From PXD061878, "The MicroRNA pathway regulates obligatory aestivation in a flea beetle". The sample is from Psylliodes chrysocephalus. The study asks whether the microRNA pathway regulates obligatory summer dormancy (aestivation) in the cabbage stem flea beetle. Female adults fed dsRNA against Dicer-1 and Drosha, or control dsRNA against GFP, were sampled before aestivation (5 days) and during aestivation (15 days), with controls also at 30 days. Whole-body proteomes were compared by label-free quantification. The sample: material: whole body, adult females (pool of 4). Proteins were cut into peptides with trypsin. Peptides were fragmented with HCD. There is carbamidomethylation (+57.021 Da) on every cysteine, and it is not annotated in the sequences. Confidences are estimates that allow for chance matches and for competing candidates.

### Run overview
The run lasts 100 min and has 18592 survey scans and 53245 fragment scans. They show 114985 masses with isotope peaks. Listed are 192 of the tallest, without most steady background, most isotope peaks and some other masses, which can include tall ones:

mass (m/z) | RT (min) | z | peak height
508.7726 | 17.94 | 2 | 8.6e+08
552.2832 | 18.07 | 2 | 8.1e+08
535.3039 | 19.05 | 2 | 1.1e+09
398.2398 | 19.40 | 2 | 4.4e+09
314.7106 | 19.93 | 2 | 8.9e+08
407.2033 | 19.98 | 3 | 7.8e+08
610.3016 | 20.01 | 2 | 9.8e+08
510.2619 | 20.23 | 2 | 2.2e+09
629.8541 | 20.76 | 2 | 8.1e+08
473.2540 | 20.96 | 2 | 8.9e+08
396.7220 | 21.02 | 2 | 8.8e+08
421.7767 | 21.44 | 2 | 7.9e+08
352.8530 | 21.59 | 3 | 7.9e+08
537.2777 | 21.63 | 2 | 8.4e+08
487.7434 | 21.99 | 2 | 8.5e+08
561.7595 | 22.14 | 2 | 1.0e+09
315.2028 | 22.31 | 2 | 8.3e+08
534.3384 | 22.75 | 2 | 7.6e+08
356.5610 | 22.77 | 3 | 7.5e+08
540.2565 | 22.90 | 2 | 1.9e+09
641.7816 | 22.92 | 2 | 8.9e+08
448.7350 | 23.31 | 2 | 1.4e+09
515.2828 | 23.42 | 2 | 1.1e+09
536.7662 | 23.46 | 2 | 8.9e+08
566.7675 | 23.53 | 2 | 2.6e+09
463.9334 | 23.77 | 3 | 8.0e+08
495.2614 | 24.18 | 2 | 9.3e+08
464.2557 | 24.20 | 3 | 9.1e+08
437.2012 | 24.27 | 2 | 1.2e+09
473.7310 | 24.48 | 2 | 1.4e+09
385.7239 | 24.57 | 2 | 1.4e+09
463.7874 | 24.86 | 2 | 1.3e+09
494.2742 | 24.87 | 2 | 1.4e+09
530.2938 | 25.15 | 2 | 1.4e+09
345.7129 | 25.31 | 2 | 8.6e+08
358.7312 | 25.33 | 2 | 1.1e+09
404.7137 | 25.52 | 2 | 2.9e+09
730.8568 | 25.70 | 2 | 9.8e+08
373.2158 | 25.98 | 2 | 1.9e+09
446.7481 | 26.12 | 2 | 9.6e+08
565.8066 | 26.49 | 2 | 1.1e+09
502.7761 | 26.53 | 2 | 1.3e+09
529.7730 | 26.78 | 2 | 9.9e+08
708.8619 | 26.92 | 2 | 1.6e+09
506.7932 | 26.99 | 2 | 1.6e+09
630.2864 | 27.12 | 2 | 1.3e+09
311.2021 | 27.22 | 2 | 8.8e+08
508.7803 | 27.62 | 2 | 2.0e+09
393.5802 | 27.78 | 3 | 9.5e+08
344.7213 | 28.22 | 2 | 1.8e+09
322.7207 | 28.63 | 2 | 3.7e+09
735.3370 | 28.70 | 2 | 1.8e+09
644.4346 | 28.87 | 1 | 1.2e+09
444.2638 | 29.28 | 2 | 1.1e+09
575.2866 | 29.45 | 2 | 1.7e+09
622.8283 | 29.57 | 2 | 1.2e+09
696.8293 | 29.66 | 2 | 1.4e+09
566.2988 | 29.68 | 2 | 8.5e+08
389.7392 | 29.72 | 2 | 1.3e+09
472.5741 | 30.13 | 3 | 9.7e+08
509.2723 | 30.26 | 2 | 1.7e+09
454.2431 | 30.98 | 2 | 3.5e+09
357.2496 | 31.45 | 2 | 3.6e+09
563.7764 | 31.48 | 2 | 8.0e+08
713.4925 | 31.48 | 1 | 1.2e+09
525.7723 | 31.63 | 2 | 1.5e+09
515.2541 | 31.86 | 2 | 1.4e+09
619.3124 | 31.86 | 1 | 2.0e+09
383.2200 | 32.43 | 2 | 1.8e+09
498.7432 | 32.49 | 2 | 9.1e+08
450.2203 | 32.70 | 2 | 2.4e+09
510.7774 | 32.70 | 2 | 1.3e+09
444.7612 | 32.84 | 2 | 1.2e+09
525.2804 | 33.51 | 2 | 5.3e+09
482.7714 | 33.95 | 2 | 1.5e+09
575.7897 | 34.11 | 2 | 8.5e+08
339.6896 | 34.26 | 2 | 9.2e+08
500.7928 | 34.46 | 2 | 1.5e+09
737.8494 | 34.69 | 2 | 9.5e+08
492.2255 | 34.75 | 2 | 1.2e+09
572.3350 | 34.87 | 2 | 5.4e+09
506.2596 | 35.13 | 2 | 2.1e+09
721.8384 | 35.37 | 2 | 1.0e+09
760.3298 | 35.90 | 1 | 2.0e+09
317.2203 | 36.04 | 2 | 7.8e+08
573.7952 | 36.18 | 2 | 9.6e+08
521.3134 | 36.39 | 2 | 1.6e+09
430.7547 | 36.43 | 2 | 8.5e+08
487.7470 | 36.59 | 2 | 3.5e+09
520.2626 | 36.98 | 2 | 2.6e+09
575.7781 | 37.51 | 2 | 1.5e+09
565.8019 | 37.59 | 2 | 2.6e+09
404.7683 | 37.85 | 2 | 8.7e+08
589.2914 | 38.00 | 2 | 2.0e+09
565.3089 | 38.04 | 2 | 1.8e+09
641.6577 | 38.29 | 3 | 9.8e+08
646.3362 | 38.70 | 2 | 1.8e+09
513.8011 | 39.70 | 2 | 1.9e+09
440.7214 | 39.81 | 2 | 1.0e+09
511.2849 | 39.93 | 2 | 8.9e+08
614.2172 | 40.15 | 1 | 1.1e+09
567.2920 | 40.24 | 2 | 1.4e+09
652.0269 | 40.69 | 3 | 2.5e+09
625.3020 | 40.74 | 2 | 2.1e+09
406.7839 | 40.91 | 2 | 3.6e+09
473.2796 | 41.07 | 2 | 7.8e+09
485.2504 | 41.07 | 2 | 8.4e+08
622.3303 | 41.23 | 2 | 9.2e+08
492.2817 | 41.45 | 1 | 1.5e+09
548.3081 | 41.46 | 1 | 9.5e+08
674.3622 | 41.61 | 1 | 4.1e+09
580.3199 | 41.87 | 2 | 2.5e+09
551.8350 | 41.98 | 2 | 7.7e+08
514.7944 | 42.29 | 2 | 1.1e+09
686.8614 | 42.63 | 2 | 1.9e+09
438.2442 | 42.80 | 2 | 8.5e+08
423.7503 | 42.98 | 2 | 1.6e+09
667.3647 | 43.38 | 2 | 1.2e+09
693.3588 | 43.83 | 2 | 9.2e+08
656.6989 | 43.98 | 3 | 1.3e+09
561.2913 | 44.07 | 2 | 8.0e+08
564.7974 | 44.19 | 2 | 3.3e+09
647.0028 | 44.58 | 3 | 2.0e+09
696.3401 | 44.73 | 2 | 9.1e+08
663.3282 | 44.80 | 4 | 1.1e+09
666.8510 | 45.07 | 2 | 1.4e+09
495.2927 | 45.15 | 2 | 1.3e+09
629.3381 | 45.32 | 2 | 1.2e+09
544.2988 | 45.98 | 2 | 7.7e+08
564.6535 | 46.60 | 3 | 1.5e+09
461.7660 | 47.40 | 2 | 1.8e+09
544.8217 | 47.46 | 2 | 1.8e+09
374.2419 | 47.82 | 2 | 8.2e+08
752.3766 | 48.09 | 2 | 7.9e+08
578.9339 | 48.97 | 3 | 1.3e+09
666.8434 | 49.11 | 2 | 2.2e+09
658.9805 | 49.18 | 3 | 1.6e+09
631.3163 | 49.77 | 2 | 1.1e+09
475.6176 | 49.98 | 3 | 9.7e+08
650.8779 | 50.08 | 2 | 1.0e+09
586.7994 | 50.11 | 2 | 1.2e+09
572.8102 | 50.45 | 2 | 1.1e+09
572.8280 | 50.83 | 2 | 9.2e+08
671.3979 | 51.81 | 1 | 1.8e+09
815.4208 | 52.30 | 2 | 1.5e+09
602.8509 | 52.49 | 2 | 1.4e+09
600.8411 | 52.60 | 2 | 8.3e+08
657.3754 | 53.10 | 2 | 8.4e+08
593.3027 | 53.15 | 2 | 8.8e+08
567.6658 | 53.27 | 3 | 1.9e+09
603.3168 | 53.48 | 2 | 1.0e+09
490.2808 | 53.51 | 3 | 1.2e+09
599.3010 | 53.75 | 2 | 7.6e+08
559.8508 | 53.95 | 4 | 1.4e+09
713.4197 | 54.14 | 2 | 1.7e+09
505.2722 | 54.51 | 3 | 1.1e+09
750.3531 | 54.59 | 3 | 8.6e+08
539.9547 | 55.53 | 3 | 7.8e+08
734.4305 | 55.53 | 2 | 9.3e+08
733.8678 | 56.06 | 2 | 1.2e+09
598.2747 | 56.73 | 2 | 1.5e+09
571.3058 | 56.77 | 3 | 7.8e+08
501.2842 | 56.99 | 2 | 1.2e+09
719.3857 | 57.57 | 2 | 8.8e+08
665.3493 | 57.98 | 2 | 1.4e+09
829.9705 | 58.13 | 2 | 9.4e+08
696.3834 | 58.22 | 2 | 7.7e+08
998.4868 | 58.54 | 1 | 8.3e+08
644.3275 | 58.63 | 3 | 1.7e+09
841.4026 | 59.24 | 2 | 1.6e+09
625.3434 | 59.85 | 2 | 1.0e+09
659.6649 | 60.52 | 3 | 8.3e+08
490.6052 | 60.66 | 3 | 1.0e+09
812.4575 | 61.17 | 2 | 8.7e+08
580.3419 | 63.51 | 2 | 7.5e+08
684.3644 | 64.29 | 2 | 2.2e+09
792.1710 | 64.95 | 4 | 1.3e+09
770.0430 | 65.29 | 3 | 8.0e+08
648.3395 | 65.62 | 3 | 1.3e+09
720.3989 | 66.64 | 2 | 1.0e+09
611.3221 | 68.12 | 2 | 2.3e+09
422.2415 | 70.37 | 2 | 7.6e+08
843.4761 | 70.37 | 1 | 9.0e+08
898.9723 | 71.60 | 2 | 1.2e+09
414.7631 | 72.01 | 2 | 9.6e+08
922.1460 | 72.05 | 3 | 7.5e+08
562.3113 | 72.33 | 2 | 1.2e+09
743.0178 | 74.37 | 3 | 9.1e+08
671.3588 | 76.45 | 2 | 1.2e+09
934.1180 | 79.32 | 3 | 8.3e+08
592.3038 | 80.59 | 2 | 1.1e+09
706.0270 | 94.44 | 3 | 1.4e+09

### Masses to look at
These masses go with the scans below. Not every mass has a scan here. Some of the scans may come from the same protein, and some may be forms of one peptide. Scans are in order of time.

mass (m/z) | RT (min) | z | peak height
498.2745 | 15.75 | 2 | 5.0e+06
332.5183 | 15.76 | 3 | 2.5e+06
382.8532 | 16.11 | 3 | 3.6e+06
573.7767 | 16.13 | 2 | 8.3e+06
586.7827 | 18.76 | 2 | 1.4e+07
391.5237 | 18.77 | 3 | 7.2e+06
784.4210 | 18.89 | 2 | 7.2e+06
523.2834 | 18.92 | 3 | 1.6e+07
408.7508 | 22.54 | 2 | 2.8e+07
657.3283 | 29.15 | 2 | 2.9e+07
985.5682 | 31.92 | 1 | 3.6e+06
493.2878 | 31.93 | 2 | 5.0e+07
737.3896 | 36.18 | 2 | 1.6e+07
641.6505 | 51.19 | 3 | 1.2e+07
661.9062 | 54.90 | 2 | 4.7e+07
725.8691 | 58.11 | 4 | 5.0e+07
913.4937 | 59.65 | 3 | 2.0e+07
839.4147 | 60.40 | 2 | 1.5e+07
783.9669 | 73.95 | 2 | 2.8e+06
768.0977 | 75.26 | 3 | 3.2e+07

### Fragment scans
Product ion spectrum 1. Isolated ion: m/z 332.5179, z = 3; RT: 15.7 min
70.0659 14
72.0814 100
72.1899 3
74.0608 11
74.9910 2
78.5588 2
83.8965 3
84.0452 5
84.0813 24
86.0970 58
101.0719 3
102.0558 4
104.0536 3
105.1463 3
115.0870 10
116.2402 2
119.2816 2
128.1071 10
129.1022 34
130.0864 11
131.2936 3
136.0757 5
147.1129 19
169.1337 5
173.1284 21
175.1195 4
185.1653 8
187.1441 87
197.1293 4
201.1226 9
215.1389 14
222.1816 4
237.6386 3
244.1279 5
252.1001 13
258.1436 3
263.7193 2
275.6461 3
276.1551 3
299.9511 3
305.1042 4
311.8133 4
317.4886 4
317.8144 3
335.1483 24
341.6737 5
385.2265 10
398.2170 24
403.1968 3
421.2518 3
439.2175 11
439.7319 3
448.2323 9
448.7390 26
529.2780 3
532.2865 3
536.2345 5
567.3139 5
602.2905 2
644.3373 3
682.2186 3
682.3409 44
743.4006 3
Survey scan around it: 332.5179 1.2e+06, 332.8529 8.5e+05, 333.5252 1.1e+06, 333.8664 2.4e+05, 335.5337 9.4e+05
Labelled peaks:
* 72.0814 = imm(V)
* 74.0608 = y1++
* 84.0452 = imm(E-H2O)
* 84.0813 = imm(K-NH3)
* 86.0970 = imm(L/I)
* 102.0558 = imm(E)
* 129.1022 = y1-H2O
* 130.0864 = y1-NH3
* 136.0757 = imm(Y)
* 147.1129 = y1
* 173.1284 = a2
* 187.1441 = internal TI-CO
* 197.1293 = internal TI-H2O
* 201.1226 = b2
* 215.1389 = internal TI
* 244.1279 = internal DK
* 258.1436 = y2-H2O
* 275.6461 = y4-NH3++
* 276.1551 = y2
* 341.6737 = y5++
* 398.2170 = y6++
* 439.2175 = y3
* 439.7319 = y7-H2O++
* 448.7390 = y7++
* 536.2345 = internal DKYE
* 567.3139 = y4
* 682.3409 = y5
Putative peptide: VTIDKYEK
Est. probability: 0.99

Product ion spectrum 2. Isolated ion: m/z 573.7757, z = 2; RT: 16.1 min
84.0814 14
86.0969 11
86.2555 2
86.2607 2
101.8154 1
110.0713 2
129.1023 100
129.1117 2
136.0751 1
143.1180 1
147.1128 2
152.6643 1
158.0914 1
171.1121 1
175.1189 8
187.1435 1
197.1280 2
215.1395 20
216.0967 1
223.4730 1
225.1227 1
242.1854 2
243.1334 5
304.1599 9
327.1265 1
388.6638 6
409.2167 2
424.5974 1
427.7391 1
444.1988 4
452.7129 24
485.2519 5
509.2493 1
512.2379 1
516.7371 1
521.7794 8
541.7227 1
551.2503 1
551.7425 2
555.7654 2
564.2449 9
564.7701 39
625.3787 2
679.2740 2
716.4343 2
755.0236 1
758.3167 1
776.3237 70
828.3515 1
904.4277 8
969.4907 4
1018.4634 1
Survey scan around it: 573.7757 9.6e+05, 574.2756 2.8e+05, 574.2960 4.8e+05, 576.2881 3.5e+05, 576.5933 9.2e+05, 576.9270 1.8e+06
Labelled peaks:
* 84.0814 = imm(K-NH3)
* 86.0969 = imm(L/I)
* 129.1117 = imm(R)
* 158.0914 = y1-NH3
* 175.1189 = y1
* 215.1395 = a2
* 225.1227 = b2-H2O
* 242.1854 = internal IK
* 243.1334 = b2
* 304.1599 = y2
* 388.6638 = y6++
* 444.1988 = y7-NH3++
* 452.7129 = y7++
* 509.2493 = y8++
* 564.2449 = y4
* 564.7701 = p-H2O++
* 679.2740 = y5
* 758.3167 = y6-H2O
* 776.3237 = y6
* 904.4277 = y7
Putative peptide: EIKPDMEER
Est. probability: 0.98

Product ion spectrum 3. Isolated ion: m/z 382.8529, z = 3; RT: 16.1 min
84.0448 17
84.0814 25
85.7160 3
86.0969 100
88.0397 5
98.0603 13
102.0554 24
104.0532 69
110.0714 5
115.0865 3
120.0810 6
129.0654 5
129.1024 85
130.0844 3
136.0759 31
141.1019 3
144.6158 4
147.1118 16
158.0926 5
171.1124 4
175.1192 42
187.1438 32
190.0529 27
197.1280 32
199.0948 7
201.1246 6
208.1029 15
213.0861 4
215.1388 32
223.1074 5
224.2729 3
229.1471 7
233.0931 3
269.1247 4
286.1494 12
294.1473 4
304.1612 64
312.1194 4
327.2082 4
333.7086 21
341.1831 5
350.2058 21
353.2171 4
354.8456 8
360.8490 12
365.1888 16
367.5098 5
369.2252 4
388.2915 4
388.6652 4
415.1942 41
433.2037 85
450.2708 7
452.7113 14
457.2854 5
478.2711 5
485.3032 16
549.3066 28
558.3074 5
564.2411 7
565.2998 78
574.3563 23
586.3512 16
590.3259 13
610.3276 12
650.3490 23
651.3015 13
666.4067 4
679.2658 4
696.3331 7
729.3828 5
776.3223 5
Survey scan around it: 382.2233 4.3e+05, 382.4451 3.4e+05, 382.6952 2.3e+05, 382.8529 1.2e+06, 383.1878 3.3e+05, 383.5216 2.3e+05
Same neutral mass as scan 2, at another charge and at about the same time. Recurring here: scan 2's y1, y2, y4, y5, y6, y6++ and y7++.
Labelled peaks:
* 84.0448 = imm(E-H2O)
* 84.0814 = imm(K-NH3)
* 86.0969 = imm(L/I)
* 88.0397 = imm(D)
* 102.0554 = a1
* 104.0532 = imm(M)
* 158.0926 = y1-NH3
* 175.1192 = y1
* 208.1029 = y3-H2O++
* 213.0861 = internal PD
* 215.1388 = a2
* 286.1494 = y2-H2O
* 304.1612 = y2
* 341.1831 = internal KPD
* 353.2171 = b3-H2O
* 388.6652 = y6++
* 415.1942 = y3-H2O
* 433.2037 = y3
* 450.2708 = b4-H2O
* 452.7113 = y7++
* 564.2411 = y4
* 565.2998 = b5-H2O
* 679.2658 = y5
* 696.3331 = b6-H2O
* 776.3223 = y6
Putative peptide: EIKPDMEER
Est. probability: 0.99

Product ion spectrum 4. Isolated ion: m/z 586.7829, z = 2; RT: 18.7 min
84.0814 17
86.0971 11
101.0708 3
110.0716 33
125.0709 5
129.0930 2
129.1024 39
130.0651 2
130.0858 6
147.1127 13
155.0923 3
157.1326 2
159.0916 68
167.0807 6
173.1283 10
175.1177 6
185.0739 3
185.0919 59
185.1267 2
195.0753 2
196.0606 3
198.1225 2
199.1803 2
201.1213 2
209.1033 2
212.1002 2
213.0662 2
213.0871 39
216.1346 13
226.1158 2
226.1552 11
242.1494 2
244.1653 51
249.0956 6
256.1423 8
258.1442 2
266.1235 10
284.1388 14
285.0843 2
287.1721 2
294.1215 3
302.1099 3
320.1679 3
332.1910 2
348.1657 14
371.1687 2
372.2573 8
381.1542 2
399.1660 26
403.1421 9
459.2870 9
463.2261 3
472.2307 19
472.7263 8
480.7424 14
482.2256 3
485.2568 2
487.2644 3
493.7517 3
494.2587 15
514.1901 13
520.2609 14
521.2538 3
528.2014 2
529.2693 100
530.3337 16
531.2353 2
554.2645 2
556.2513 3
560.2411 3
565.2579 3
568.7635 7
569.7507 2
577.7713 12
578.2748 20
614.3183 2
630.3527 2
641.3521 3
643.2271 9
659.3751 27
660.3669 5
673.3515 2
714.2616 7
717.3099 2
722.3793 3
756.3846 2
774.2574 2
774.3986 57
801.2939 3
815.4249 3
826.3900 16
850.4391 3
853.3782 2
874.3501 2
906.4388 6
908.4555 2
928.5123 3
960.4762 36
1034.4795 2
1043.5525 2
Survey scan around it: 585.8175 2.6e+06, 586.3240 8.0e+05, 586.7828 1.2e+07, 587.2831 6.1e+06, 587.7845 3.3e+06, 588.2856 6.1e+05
Labelled peaks:
* 84.0814 = imm(K-NH3)
* 129.1024 = y1-H2O
* 130.0858 = y1-NH3
* 147.1127 = y1
* 159.0916 = imm(W)
* 185.0919 = a2
* 195.0753 = b2-H2O
* 198.1225 = internal SK-H2O
* 213.0871 = b2
* 216.1346 = internal SK
* 226.1552 = y2-H2O
* 244.1653 = y2
* 256.1423 = internal PW-CO
* 284.1388 = internal PW
* 287.1721 = internal ASK
* 371.1687 = a3
* 372.2573 = y3
* 381.1542 = b3-H2O
* 399.1660 = b3
* 459.2870 = y4
* 472.2307 = y8-NH3++
* 480.7424 = y8++
* 514.1901 = b4
* 520.2609 = y9-H2O++
* 529.2693 = y9++
* 530.3337 = y5
* 577.7713 = p-H2O++
* 578.2748 = p-NH3++
* 641.3521 = y6-H2O
* 643.2271 = b5
* 659.3751 = y6
* 714.2616 = b6
* 756.3846 = y7-H2O
* 774.3986 = y7
* 801.2939 = b7
* 960.4762 = y8
Putative peptide: DPWDEASKPK
Est. probability: 0.99

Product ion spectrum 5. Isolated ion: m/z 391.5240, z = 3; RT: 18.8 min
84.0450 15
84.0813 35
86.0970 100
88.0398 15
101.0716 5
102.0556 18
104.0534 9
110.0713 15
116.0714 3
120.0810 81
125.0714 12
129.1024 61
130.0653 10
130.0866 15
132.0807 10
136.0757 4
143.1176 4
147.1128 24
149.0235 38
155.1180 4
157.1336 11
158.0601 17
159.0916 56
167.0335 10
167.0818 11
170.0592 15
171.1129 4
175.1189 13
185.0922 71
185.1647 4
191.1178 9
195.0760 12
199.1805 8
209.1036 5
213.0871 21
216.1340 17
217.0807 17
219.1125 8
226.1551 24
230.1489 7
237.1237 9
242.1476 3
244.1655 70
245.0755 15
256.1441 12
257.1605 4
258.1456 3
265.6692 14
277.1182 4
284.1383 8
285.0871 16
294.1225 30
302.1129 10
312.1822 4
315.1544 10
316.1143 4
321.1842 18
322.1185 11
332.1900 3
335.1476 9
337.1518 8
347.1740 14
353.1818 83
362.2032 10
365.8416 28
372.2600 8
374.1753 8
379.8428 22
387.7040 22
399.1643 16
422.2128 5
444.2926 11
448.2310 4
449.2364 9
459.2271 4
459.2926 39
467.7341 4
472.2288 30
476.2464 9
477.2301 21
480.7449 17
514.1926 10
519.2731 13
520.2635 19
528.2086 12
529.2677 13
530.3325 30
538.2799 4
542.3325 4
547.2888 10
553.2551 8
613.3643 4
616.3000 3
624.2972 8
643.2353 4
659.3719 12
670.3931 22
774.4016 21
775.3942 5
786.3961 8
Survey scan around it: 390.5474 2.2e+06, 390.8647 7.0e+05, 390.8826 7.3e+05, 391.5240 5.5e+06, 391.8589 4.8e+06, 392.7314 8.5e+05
Same neutral mass as scan 4, in a different charge state and at about the same time. Recurring here: that scan's y2, y3, y4, y5, y6, y7, y8++ and y9++.
Labelled peaks:
* 84.0450 = imm(E-H2O)
* 84.0813 = imm(K-NH3)
* 88.0398 = a1
* 102.0556 = imm(E)
* 129.1024 = y1-H2O
* 130.0866 = y1-NH3
* 147.1128 = y1
* 159.0916 = imm(W)
* 185.0922 = a2
* 195.0760 = b2-H2O
* 213.0871 = b2
* 226.1551 = y2-H2O
* 230.1489 = y4++
* 244.1655 = y2
* 265.6692 = y5++
* 316.1143 = internal DEA
* 321.1842 = y6-H2O++
* 353.1818 = y9+++
* 372.2600 = y3
* 387.7040 = y7++
* 399.1643 = b3
* 459.2926 = y4
* 472.2288 = y8-NH3++
* 480.7449 = y8++
* 514.1926 = b4
* 520.2635 = y9-H2O++
* 528.2086 = internal PWDE
* 529.2677 = y9++
* 530.3325 = y5
* 643.2353 = b5
* 659.3719 = y6
* 774.4016 = y7
Putative peptide: DPWDEASKPK
Est. probability: 0.99

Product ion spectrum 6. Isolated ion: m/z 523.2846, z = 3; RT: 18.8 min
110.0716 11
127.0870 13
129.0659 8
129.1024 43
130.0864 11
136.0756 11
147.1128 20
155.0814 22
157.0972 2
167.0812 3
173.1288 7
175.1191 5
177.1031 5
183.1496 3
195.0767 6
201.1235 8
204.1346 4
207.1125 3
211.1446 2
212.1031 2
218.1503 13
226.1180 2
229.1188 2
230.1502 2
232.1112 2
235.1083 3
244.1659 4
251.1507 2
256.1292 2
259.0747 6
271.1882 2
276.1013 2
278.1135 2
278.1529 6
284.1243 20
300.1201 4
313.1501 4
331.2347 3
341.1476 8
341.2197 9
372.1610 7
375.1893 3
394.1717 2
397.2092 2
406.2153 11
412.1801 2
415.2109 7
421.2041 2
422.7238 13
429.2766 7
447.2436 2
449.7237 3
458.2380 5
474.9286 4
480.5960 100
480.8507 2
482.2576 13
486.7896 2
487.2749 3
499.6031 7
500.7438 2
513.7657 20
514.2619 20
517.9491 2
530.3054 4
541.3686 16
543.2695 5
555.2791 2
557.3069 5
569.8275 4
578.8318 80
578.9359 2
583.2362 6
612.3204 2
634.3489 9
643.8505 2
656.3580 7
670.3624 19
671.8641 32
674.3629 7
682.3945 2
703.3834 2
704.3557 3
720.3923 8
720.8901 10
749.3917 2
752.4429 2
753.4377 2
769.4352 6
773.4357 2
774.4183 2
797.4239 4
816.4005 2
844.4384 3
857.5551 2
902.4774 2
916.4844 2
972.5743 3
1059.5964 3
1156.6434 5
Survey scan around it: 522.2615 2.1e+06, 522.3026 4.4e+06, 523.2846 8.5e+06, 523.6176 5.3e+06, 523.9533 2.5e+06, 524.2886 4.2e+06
Labelled peaks:
* 129.0659 = b2
* 129.1024 = y1-H2O
* 130.0864 = y1-NH3
* 147.1128 = y1
* 201.1235 = y2-NH3
* 212.1031 = internal GPG
* 218.1503 = y2
* 226.1180 = b3
* 271.1882 = y5++
* 284.1243 = internal PGE
* 300.1201 = internal PSD
* 331.2347 = y3
* 341.1476 = internal GPGE
* 394.1717 = b5-H2O
* 412.1801 = b5
* 429.2766 = y8++
* 480.5960 = y14+++
* 486.7896 = y9++
* 499.6031 = y15+++
* 530.3054 = y10++
* 541.3686 = y5
* 569.8275 = y11-H2O++
* 578.8318 = y11++
* 583.2362 = internal PGEPSD
* 634.3489 = y12-H2O++
* 671.8641 = y13++
* 720.3923 = y14++
* 720.8901 = y14++ isotope
* 857.5551 = y8
* 972.5743 = y9
* 1059.5964 = y10
* 1156.6434 = y11
Putative peptide: AGPGEPSDSTKPIIAK
Est. probability: 0.99

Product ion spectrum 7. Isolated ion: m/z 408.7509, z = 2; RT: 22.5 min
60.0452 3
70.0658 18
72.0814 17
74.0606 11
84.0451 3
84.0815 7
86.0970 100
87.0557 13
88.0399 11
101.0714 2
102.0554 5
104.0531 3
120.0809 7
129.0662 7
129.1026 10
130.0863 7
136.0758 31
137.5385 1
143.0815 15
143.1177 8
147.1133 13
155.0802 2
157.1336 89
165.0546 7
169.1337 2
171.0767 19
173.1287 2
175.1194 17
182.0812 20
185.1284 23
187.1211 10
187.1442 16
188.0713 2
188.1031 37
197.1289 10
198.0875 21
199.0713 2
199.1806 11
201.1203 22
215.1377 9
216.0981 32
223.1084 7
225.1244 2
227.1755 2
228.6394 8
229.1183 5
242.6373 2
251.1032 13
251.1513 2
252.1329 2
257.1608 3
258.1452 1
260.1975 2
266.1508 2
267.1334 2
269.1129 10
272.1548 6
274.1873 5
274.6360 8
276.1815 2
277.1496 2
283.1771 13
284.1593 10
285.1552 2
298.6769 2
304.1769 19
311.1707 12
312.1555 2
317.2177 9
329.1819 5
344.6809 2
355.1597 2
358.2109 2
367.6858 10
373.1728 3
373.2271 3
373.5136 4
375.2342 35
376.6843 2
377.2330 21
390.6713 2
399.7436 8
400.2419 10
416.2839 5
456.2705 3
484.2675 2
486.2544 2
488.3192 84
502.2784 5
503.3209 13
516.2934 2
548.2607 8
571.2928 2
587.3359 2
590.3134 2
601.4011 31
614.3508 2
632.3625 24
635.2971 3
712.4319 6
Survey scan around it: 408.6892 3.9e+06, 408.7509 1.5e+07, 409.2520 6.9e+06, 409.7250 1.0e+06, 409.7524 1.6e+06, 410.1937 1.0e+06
Labelled peaks:
* 72.0814 = imm(V)
* 74.0606 = imm(T)
* 86.0970 = imm(L/I)
* 87.0557 = a1
* 175.1194 = y1
* 188.1031 = a2
* 198.0875 = b2-H2O
* 199.0713 = b2-NH3
* 216.0981 = b2
* 257.1608 = y2-NH3
* 274.1873 = y2
* 311.1707 = b3-H2O
* 312.1555 = b3-NH3
* 329.1819 = b3
* 358.2109 = y3-NH3
* 375.2342 = y3
* 399.7436 = p-H2O++
* 400.2419 = p-NH3++
* 488.3192 = y4
* 601.4011 = y5
Putative peptide: NTIITVR
Est. probability: 0.75

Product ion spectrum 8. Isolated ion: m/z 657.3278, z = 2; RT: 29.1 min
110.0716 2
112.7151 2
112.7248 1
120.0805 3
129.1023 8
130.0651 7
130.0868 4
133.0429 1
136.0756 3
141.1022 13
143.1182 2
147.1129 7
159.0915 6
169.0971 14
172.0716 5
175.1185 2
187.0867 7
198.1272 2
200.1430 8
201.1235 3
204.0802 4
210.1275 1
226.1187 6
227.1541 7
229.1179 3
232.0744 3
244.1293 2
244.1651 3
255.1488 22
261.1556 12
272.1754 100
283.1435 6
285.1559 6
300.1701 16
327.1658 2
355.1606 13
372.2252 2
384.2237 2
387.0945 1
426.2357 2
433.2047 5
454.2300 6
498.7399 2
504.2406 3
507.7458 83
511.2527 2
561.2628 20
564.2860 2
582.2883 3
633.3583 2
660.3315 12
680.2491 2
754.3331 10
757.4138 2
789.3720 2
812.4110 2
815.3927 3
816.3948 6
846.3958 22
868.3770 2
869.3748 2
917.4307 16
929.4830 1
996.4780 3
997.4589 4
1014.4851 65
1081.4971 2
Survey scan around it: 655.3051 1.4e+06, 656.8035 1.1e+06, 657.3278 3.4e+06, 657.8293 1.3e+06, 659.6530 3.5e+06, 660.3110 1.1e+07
Labelled peaks:
* 129.1023 = y1-H2O
* 130.0868 = y1-NH3
* 141.1022 = internal PA-CO
* 147.1129 = y1
* 159.0915 = imm(W)
* 169.0971 = internal PA
* 201.1235 = internal EV-CO
* 226.1187 = internal PAG
* 229.1179 = internal EV
* 244.1293 = y2-NH3
* 261.1556 = y2
* 272.1754 = a2
* 285.1559 = internal VGAG
* 300.1701 = b2
* 355.1606 = internal PAGE
* 433.2047 = y4
* 454.2300 = internal PAGEV
* 498.7399 = y11-H2O++
* 504.2406 = y5
* 507.7458 = y11++
* 511.2527 = internal PAGEVG
* 561.2628 = y6
* 564.2860 = y12++
* 660.3315 = y7
* 789.3720 = y8
* 846.3958 = y9
* 917.4307 = y10
* 996.4780 = y11-H2O
* 997.4589 = y11-NH3
* 1014.4851 = y11
Putative peptide: WIPAGEVGAGDNK
Est. probability: 0.99

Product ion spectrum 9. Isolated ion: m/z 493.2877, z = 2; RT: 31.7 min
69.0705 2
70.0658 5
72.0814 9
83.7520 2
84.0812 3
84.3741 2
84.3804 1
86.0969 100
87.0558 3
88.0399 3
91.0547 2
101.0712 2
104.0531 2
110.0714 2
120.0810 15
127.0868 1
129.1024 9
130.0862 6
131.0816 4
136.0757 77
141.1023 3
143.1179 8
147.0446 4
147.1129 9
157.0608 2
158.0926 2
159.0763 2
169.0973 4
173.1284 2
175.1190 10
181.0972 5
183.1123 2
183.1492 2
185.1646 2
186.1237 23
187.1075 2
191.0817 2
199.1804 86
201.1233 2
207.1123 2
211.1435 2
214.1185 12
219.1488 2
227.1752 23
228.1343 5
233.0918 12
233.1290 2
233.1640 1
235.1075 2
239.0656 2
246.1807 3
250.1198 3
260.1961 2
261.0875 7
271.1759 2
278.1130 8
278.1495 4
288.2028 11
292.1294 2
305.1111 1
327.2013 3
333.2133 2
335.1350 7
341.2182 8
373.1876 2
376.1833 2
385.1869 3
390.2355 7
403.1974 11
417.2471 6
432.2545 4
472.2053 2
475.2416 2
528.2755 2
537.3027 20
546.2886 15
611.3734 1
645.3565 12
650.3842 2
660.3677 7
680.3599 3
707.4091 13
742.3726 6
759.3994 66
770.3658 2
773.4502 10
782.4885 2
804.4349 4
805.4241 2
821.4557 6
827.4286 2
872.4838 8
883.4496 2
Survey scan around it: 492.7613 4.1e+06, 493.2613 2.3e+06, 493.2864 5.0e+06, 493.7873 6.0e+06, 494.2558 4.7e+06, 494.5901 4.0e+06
Labelled peaks:
* 72.0814 = imm(V)
* 86.0969 = imm(L/I)
* 87.0558 = imm(N)
* 158.0926 = y1-NH3
* 175.1190 = y1
* 186.1237 = internal NV-CO
* 199.1804 = a2
* 214.1185 = internal NV
* 227.1752 = b2
* 228.1343 = internal IN
* 271.1759 = y2-NH3
* 288.2028 = y2
* 327.2013 = internal INV
* 341.2182 = b3
* 417.2471 = y3
* 472.2053 = internal NVEE
* 528.2755 = y4-H2O
* 546.2886 = y4
* 645.3565 = y5
* 680.3599 = b6-H2O
* 742.3726 = y6-NH3
* 759.3994 = y6
* 872.4838 = y7
Putative peptide: IINVEEIR
Est. probability: 0.99
Probable second peptide in the scan: YNGIFGSVK/2 at m/z 492.76, with y1 147.1129, y2 246.1807, b2 278.1130, y3 333.2133, b3 335.1350, y4 390.2355, y5 537.3027, y6 650.3842, y7 707.4091, y8 821.4557

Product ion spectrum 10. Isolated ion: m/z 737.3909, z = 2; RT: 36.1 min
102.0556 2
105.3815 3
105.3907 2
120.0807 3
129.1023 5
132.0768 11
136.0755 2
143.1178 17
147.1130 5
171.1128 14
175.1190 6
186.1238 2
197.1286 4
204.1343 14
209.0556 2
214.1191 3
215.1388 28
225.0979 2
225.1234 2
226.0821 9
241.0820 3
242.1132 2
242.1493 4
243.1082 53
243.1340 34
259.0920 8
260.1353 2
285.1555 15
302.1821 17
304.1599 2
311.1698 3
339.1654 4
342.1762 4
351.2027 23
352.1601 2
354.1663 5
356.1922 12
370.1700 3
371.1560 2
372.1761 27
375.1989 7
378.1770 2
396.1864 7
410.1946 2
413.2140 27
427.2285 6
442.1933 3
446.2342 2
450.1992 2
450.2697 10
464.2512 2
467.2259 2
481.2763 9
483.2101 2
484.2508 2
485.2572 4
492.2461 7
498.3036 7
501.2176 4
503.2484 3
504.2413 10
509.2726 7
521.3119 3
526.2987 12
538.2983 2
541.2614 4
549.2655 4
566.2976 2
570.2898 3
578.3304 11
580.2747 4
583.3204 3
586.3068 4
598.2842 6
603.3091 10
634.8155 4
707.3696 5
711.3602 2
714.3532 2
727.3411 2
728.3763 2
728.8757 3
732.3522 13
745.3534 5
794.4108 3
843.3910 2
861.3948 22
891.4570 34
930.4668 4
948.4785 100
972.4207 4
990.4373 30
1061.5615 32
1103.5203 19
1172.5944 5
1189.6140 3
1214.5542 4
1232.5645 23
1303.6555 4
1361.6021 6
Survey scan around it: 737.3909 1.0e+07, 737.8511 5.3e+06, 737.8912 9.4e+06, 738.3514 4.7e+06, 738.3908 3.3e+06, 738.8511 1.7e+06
Labelled peaks:
* 102.0556 = imm(E)
* 120.0807 = imm(F)
* 129.1023 = y1-H2O
* 143.1178 = a2
* 147.1130 = y1
* 171.1128 = b2
* 186.1238 = y2-H2O
* 204.1343 = y2
* 214.1191 = internal VN
* 242.1132 = internal GPS
* 242.1493 = internal QL
* 243.1082 = internal NQ
* 285.1555 = b3
* 342.1762 = internal VNQ
* 351.2027 = y3
* 356.1922 = internal NQL
* 371.1560 = internal GPSE
* 396.1864 = b4-NH3
* 413.2140 = b4
* 442.1933 = internal PSEGA
* 446.2342 = y9++
* 450.2697 = y4
* 498.3036 = a5
* 509.2726 = b5-NH3
* 521.3119 = y5
* 526.2987 = b5
* 541.2614 = internal PSEGAV
* 566.2976 = b6-NH3
* 578.3304 = y6
* 583.3204 = b6
* 586.3068 = y12-H2O++
* 707.3696 = y7
* 728.3763 = p-H2O++
* 728.8757 = p-NH3++
* 794.4108 = y8
* 891.4570 = y9
* 930.4668 = y10-H2O
* 948.4785 = y10
* 1061.5615 = y11
* 1172.5944 = y12-NH3
* 1189.6140 = y12
* 1303.6555 = y13
Putative peptide: AVNQLGPSEGAVFGK
Est. probability: 0.99

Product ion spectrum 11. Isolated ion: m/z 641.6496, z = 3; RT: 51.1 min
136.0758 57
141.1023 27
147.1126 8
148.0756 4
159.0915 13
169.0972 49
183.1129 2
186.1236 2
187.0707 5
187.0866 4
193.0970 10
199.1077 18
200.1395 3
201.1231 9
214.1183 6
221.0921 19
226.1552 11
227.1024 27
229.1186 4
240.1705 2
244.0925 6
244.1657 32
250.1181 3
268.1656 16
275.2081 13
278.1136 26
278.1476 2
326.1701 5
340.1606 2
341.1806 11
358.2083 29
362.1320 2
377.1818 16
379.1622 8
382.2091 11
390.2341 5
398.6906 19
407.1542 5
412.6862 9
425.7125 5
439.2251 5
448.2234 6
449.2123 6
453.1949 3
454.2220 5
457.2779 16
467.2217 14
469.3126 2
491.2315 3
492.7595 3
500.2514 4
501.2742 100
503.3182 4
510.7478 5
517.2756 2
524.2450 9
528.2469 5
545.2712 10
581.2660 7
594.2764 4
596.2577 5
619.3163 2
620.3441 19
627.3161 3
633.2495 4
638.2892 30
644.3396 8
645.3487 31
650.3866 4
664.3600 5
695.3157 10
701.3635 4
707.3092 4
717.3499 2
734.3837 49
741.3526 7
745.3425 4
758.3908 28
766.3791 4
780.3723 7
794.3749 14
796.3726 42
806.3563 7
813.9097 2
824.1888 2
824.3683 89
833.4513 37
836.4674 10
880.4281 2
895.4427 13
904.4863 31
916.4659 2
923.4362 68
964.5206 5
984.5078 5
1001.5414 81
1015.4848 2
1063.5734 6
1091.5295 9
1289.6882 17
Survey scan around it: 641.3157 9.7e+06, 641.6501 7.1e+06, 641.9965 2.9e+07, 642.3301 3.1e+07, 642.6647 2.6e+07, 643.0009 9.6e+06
Labelled peaks:
* 136.0758 = imm(Y)
* 147.1126 = y1
* 159.0915 = imm(W)
* 193.0970 = a2
* 221.0921 = b2
* 250.1181 = a3
* 275.2081 = y2
* 278.1136 = b3
* 379.1622 = a4
* 390.2341 = y3
* 407.1542 = b4
* 503.3182 = y4
* 633.2495 = b6
* 645.3487 = y10++
* 650.3866 = y5
* 701.3635 = y11-NH3++
* 758.3908 = y12++
* 813.9097 = y13-H2O++
* 836.4674 = y6
* 964.5206 = y7
* 1289.6882 = y10
Putative peptide: YGGEPEPEVQWFLDKK isolated at M+1
Est. probability: 0.99

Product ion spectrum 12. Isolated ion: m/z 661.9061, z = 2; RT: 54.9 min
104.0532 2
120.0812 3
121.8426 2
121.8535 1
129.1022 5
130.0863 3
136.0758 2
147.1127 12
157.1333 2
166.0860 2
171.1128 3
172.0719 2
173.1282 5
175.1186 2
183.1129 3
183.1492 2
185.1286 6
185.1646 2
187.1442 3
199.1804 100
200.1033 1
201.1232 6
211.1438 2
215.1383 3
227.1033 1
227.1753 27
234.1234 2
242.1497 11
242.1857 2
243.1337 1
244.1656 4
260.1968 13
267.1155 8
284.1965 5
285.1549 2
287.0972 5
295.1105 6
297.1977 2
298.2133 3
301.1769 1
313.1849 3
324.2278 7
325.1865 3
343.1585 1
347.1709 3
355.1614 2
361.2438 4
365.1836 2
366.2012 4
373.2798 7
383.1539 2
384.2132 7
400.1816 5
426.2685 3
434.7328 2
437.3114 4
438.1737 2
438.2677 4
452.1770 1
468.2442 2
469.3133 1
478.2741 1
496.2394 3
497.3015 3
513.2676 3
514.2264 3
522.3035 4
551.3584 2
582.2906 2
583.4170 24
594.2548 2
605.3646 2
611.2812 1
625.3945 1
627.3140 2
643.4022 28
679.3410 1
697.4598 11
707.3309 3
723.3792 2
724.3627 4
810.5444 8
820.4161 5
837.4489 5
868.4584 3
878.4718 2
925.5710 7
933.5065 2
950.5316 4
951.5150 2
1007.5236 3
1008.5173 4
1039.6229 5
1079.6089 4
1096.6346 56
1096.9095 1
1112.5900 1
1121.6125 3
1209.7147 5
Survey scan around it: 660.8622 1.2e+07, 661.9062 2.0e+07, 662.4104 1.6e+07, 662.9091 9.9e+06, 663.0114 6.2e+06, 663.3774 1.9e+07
Labelled peaks:
* 129.1022 = y1-H2O
* 130.0863 = y1-NH3
* 147.1127 = y1
* 171.1128 = internal IG
* 172.0719 = internal GN
* 183.1492 = internal PI-CO
* 199.1804 = a2
* 211.1438 = internal PI
* 227.1753 = b2
* 242.1857 = y2-H2O
* 260.1968 = y2
* 284.1965 = b3
* 285.1549 = internal IGN
* 287.0972 = internal GND
* 324.2278 = internal PII
* 325.1865 = internal LNP
* 343.1585 = internal NDL
* 373.2798 = y3
* 400.1816 = internal IGND
* 437.3114 = internal PIII
* 438.2677 = internal LNPI
* 496.2394 = b5-NH3
* 513.2676 = b5
* 583.4170 = y5
* 605.3646 = y11++
* 697.4598 = y6
* 810.5444 = y7
* 820.4161 = b8-NH3
* 837.4489 = b8
* 925.5710 = y8
* 933.5065 = b9-NH3
* 950.5316 = b9
* 1039.6229 = y9
* 1079.6089 = y10-NH3
* 1096.6346 = y10
* 1209.7147 = y11
Putative peptide: IIGNDLNPIIIK
Est. probability: 0.99

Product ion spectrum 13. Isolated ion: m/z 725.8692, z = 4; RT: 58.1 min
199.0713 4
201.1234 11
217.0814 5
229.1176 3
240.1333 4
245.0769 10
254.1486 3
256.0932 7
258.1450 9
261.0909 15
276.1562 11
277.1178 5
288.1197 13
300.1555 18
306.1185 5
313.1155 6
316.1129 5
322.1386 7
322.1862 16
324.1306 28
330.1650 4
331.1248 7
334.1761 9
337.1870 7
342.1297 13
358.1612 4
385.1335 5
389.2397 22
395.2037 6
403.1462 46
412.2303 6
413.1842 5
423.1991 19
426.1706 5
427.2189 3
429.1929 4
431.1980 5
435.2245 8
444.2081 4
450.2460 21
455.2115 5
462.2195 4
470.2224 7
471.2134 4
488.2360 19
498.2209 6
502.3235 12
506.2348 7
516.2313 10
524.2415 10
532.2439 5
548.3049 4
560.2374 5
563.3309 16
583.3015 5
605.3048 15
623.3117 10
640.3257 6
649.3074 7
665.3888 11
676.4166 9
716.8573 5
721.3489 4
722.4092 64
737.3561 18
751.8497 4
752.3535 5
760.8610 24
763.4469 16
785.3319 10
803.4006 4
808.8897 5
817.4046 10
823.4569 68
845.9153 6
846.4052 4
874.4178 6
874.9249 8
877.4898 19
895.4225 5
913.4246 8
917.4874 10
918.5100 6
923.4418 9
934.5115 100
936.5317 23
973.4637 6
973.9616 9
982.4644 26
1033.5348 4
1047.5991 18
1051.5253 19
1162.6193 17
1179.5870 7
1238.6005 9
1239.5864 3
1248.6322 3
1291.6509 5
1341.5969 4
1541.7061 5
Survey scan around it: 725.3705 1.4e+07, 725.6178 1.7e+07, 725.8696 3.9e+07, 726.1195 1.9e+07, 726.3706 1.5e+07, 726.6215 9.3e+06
Labelled peaks:
* 199.0713 = internal TD-H2O
* 201.1234 = internal VT
* 217.0814 = internal TD
* 229.1176 = internal DI
* 245.0769 = internal ED
* 258.1450 = y2-H2O
* 276.1562 = y2
* 306.1185 = b3-H2O
* 322.1386 = internal TGY
* 324.1306 = b3
* 330.1650 = internal TDL
* 331.1248 = internal GGTD
* 334.1761 = internal GYI
* 342.1297 = internal PED
* 358.1612 = internal EDI
* 389.2397 = y3
* 395.2037 = a4
* 412.2303 = y7++
* 423.1991 = b4
* 435.2245 = internal LTGY
* 455.2115 = internal PEDI
* 462.2195 = b8++
* 470.2224 = internal KPED
* 502.3235 = y4
* 506.2348 = b5-H2O
* 524.2415 = b5
* 605.3048 = b6-H2O
* 623.3117 = b6
* 665.3888 = y5
* 722.4092 = y6
* 737.3561 = b7
* 751.8497 = b13-H2O++
* 752.3535 = b13-NH3++
* 760.8610 = b13++
* 803.4006 = y15-H2O++
* 808.8897 = b14-NH3++
* 817.4046 = b14++
* 823.4569 = y7
* 845.9153 = b15++
* 874.4178 = b16++
* 874.9249 = b16++ isotope
* 923.4418 = b8
* 936.5317 = y8
* 973.4637 = b18-H2O++
* 973.9616 = b18-NH3++
* 982.4644 = b18++
* 1179.5870 = b10
* 1248.6322 = y12-H2O
Putative peptide: ADHVTVNWQKPEDIGGTDLTGYILEK isolated at M+1
Est. probability: 0.99

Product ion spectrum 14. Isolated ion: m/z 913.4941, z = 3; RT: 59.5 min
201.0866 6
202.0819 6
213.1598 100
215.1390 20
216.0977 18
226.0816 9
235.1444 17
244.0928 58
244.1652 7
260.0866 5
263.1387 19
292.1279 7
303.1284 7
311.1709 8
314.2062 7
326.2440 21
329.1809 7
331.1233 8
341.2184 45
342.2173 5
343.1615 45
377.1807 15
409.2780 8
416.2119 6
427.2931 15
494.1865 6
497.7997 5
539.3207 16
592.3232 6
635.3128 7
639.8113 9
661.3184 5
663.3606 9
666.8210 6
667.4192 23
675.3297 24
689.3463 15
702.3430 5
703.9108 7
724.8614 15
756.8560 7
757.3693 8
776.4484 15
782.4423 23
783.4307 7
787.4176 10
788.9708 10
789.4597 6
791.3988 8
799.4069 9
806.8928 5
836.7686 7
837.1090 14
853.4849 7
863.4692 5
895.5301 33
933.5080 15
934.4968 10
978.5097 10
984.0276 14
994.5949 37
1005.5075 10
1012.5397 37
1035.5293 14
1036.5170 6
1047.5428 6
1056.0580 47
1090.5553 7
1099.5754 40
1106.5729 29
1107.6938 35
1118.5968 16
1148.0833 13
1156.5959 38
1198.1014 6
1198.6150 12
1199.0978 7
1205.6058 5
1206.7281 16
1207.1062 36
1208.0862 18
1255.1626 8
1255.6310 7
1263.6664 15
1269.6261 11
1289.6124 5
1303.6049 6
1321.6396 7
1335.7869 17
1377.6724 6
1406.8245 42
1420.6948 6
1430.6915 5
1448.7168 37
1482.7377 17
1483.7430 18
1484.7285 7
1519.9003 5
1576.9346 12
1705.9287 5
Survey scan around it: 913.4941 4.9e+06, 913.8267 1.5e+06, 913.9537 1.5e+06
Labelled peaks:
* 201.0866 = internal AE
* 202.0819 = internal NS
* 213.1598 = b2
* 215.1390 = internal LT
* 216.0977 = internal TN
* 244.1652 = y2
* 303.1284 = internal TNS
* 311.1709 = internal LTN-H2O
* 314.2062 = internal VLT
* 326.2440 = b3
* 329.1809 = internal LTN
* 341.2184 = y3
* 409.2780 = b4-H2O
* 416.2119 = internal LTNS
* 427.2931 = b4
* 497.7997 = y9++
* 539.3207 = y5
* 667.4192 = y6
* 703.9108 = y13++
* 782.4423 = y7
* 788.9708 = y15++
* 853.4849 = y16++
* 895.5301 = y8
* 933.5080 = y17++
* 984.0276 = y18++
* 994.5949 = y9
* 1012.5397 = y19++
* 1047.5428 = y20-NH3++
* 1056.0580 = y20++
* 1090.5553 = y21-H2O++
* 1099.5754 = y21++
* 1107.6938 = y10
* 1148.0833 = y22-NH3++
* 1156.5959 = y22++
* 1198.1014 = y23-H2O++
* 1198.6150 = y23-NH3++
* 1207.1062 = y23++
* 1255.1626 = y24-NH3++
* 1263.6664 = y24++
* 1335.7869 = y12
* 1406.8245 = y13
* 1519.9003 = y14
* 1576.9346 = y15
Putative peptide: LVLTNSSGTCEGIAEVIVLDKPTPPK
Est. probability: 0.99

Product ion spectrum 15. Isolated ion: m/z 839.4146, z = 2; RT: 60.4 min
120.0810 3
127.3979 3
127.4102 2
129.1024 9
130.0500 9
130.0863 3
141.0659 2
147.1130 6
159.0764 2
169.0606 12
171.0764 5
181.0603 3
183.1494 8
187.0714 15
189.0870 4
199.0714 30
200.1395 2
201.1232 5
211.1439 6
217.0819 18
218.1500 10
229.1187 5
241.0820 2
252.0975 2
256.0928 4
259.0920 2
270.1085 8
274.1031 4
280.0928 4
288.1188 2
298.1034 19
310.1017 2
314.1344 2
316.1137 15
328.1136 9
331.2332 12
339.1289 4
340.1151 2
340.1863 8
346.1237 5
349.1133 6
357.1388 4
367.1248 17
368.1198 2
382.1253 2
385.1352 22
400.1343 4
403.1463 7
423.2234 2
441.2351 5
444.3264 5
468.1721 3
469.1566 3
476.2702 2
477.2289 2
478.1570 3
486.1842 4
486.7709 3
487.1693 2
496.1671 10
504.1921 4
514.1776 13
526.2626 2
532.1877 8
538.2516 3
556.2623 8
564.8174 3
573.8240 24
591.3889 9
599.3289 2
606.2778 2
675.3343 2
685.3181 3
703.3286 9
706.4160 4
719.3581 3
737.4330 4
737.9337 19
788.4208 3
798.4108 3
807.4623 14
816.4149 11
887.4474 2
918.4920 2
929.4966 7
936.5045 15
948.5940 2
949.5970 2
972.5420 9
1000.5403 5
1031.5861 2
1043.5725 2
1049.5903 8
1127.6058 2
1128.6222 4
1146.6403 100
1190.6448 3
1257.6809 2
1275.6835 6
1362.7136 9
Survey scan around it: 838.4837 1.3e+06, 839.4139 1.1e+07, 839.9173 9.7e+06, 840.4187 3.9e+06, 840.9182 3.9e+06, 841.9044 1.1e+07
Labelled peaks:
* 120.0810 = imm(F)
* 129.1024 = y1-H2O
* 130.0863 = y1-NH3
* 147.1130 = y1
* 159.0764 = a2
* 169.0606 = b2-H2O
* 183.1494 = internal PL-CO
* 187.0714 = b2
* 189.0870 = internal ES-CO
* 199.0714 = internal ES-H2O
* 200.1395 = y2-H2O
* 201.1232 = y2-NH3
* 211.1439 = internal PL
* 217.0819 = internal ES
* 218.1500 = y2
* 256.0928 = internal GES-H2O
* 274.1031 = internal GES
* 288.1188 = a3
* 298.1034 = b3-H2O
* 314.1344 = internal SEP
* 316.1137 = b3
* 328.1136 = internal ESE-H2O
* 331.2332 = y3
* 340.1863 = internal EPL
* 346.1237 = internal ESE
* 385.1352 = b4-H2O
* 403.1463 = b4
* 441.2351 = internal PLET
* 504.1921 = a5
* 514.1776 = b5-H2O
* 532.1877 = b5
* 556.2623 = internal PLETD
* 564.8174 = y10-H2O++
* 573.8240 = y10++
* 591.3889 = y5
* 703.3286 = internal PLETDF
* 706.4160 = y6
* 807.4623 = y7
* 918.4920 = y8-H2O
* 936.5045 = y8
* 1031.5861 = y9-H2O
* 1049.5903 = y9
* 1128.6222 = y10-H2O
* 1146.6403 = y10
* 1257.6809 = y11-H2O
* 1275.6835 = y11
* 1362.7136 = y12
Putative peptide: EGESEPLETDFILAK
Est. probability: 0.99

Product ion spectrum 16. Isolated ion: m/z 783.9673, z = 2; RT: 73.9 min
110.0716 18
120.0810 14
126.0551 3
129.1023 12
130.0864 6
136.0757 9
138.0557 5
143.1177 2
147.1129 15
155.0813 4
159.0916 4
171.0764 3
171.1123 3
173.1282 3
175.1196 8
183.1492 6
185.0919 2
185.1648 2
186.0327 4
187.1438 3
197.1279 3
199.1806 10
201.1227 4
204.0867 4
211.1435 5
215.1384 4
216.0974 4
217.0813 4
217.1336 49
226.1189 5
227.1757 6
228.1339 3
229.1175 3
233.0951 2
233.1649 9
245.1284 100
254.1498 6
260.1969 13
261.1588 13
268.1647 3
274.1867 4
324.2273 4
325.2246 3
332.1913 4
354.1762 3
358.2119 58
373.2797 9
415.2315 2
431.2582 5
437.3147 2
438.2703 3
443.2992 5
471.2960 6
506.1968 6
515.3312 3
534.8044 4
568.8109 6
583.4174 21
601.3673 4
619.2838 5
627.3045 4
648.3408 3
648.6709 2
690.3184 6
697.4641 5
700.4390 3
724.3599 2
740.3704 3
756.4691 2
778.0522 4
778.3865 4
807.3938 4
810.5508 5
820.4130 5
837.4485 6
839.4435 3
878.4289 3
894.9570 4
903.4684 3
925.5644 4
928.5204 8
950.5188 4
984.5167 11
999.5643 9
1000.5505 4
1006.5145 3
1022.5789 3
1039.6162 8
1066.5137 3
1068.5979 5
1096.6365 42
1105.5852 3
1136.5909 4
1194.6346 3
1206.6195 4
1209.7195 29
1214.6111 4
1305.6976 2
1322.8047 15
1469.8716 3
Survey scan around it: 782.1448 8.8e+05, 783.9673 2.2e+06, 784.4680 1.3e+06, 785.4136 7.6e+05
Compared with scan 12, this peptide measures about 244.12 Da heavier. Recurring here: that scan's y3, y5, y6, y7, y8, y9, y10 and y11. Shifted by that mass: that scan's b2 to 471.2960 (b4 here).
Labelled peaks:
* 120.0810 = imm(F)
* 129.1023 = y1-H2O
* 130.0864 = y1-NH3
* 143.1177 = internal IG-CO
* 147.1129 = y1
* 171.1123 = internal IG
* 183.1492 = internal PI-CO
* 199.1806 = internal II-CO
* 201.1227 = internal DL-CO
* 211.1435 = internal PI
* 217.1336 = a2
* 227.1757 = internal II
* 228.1339 = internal LN
* 229.1175 = internal DL
* 233.1649 = internal FI-CO
* 245.1284 = b2
* 260.1969 = y2
* 261.1588 = internal FI
* 324.2273 = internal PII
* 358.2119 = b3
* 373.2797 = y3
* 437.3147 = internal PIII
* 438.2703 = internal LNPI
* 443.2992 = a4
* 471.2960 = b4
* 583.4174 = y5
* 697.4641 = y6
* 810.5508 = y7
* 925.5644 = y8
* 984.5167 = b9
* 1022.5789 = y9-NH3
* 1039.6162 = y9
* 1096.6365 = y10
* 1209.7195 = y11
* 1322.8047 = y12
* 1469.8716 = y13
Putative peptide: PFIIGNDLNPIIIK
Est. probability: 0.99

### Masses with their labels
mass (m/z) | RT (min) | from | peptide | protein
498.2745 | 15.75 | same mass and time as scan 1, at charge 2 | VTIDKYEK | non-specific serine/threonine protein kinase (A0A9P0CR31)
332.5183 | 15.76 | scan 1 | VTIDKYEK | non-specific serine/threonine protein kinase (A0A9P0CR31)
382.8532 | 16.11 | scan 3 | EIKPDMEER | non-specific serine/threonine protein kinase (A0A9P0CR31)
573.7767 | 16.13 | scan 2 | EIKPDMEER | non-specific serine/threonine protein kinase (A0A9P0CR31)
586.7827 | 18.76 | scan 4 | DPWDEASKPK | non-specific serine/threonine protein kinase (A0A9P0CR31)
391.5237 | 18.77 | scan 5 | DPWDEASKPK | non-specific serine/threonine protein kinase (A0A9P0CR31)
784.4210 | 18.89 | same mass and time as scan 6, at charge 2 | AGPGEPSDSTKPIIAK | non-specific serine/threonine protein kinase (A0A9P0CR31)
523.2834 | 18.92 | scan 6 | AGPGEPSDSTKPIIAK | non-specific serine/threonine protein kinase (A0A9P0CR31)
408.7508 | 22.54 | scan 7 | NTIITVR (uncertain) | non-specific serine/threonine protein kinase (A0A9P0CR31), if the peptide is right
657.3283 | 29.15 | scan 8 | WIPAGEVGAGDNK | non-specific serine/threonine protein kinase (A0A9P0CR31)
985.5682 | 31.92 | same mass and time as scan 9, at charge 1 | IINVEEIR | non-specific serine/threonine protein kinase (A0A9P0CR31)
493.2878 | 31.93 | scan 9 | IINVEEIR | non-specific serine/threonine protein kinase (A0A9P0CR31)
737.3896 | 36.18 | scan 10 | AVNQLGPSEGAVFGK | non-specific serine/threonine protein kinase (A0A9P0CR31)
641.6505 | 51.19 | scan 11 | YGGEPEPEVQWFLDKK isolated at M+1 | non-specific serine/threonine protein kinase (A0A9P0CR31)
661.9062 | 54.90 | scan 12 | IIGNDLNPIIIK | non-specific serine/threonine protein kinase (A0A9P0CR31)
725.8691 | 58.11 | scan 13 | ADHVTVNWQKPEDIGGTDLTGYILEK isolated at M+1 | non-specific serine/threonine protein kinase (A0A9P0CR31)
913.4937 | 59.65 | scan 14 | LVLTNSSGTCEGIAEVIVLDKPTPPK | non-specific serine/threonine protein kinase (A0A9P0CR31)
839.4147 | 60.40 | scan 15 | EGESEPLETDFILAK | non-specific serine/threonine protein kinase (A0A9P0CR31)
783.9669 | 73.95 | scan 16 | PFIIGNDLNPIIIK | non-specific serine/threonine protein kinase (A0A9P0CR31)
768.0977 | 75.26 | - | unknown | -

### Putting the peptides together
- Scans 1, 2, 3, 4, 5, 6, 8, 9, 10, 11, 12, 13, 14, 15 and 16: 13 peptides of non-specific serine/threonine protein kinase (PSYICH_LOCUS4557, A0A9P0CR31). These scans cover residues 2142-2156, 2162-2171, 2247-2262, 2268-2281, 2292-2324, 2343-2402, 2410-2422 and 2444-2458 of its 8904 residues. Scan 7 may belong here too.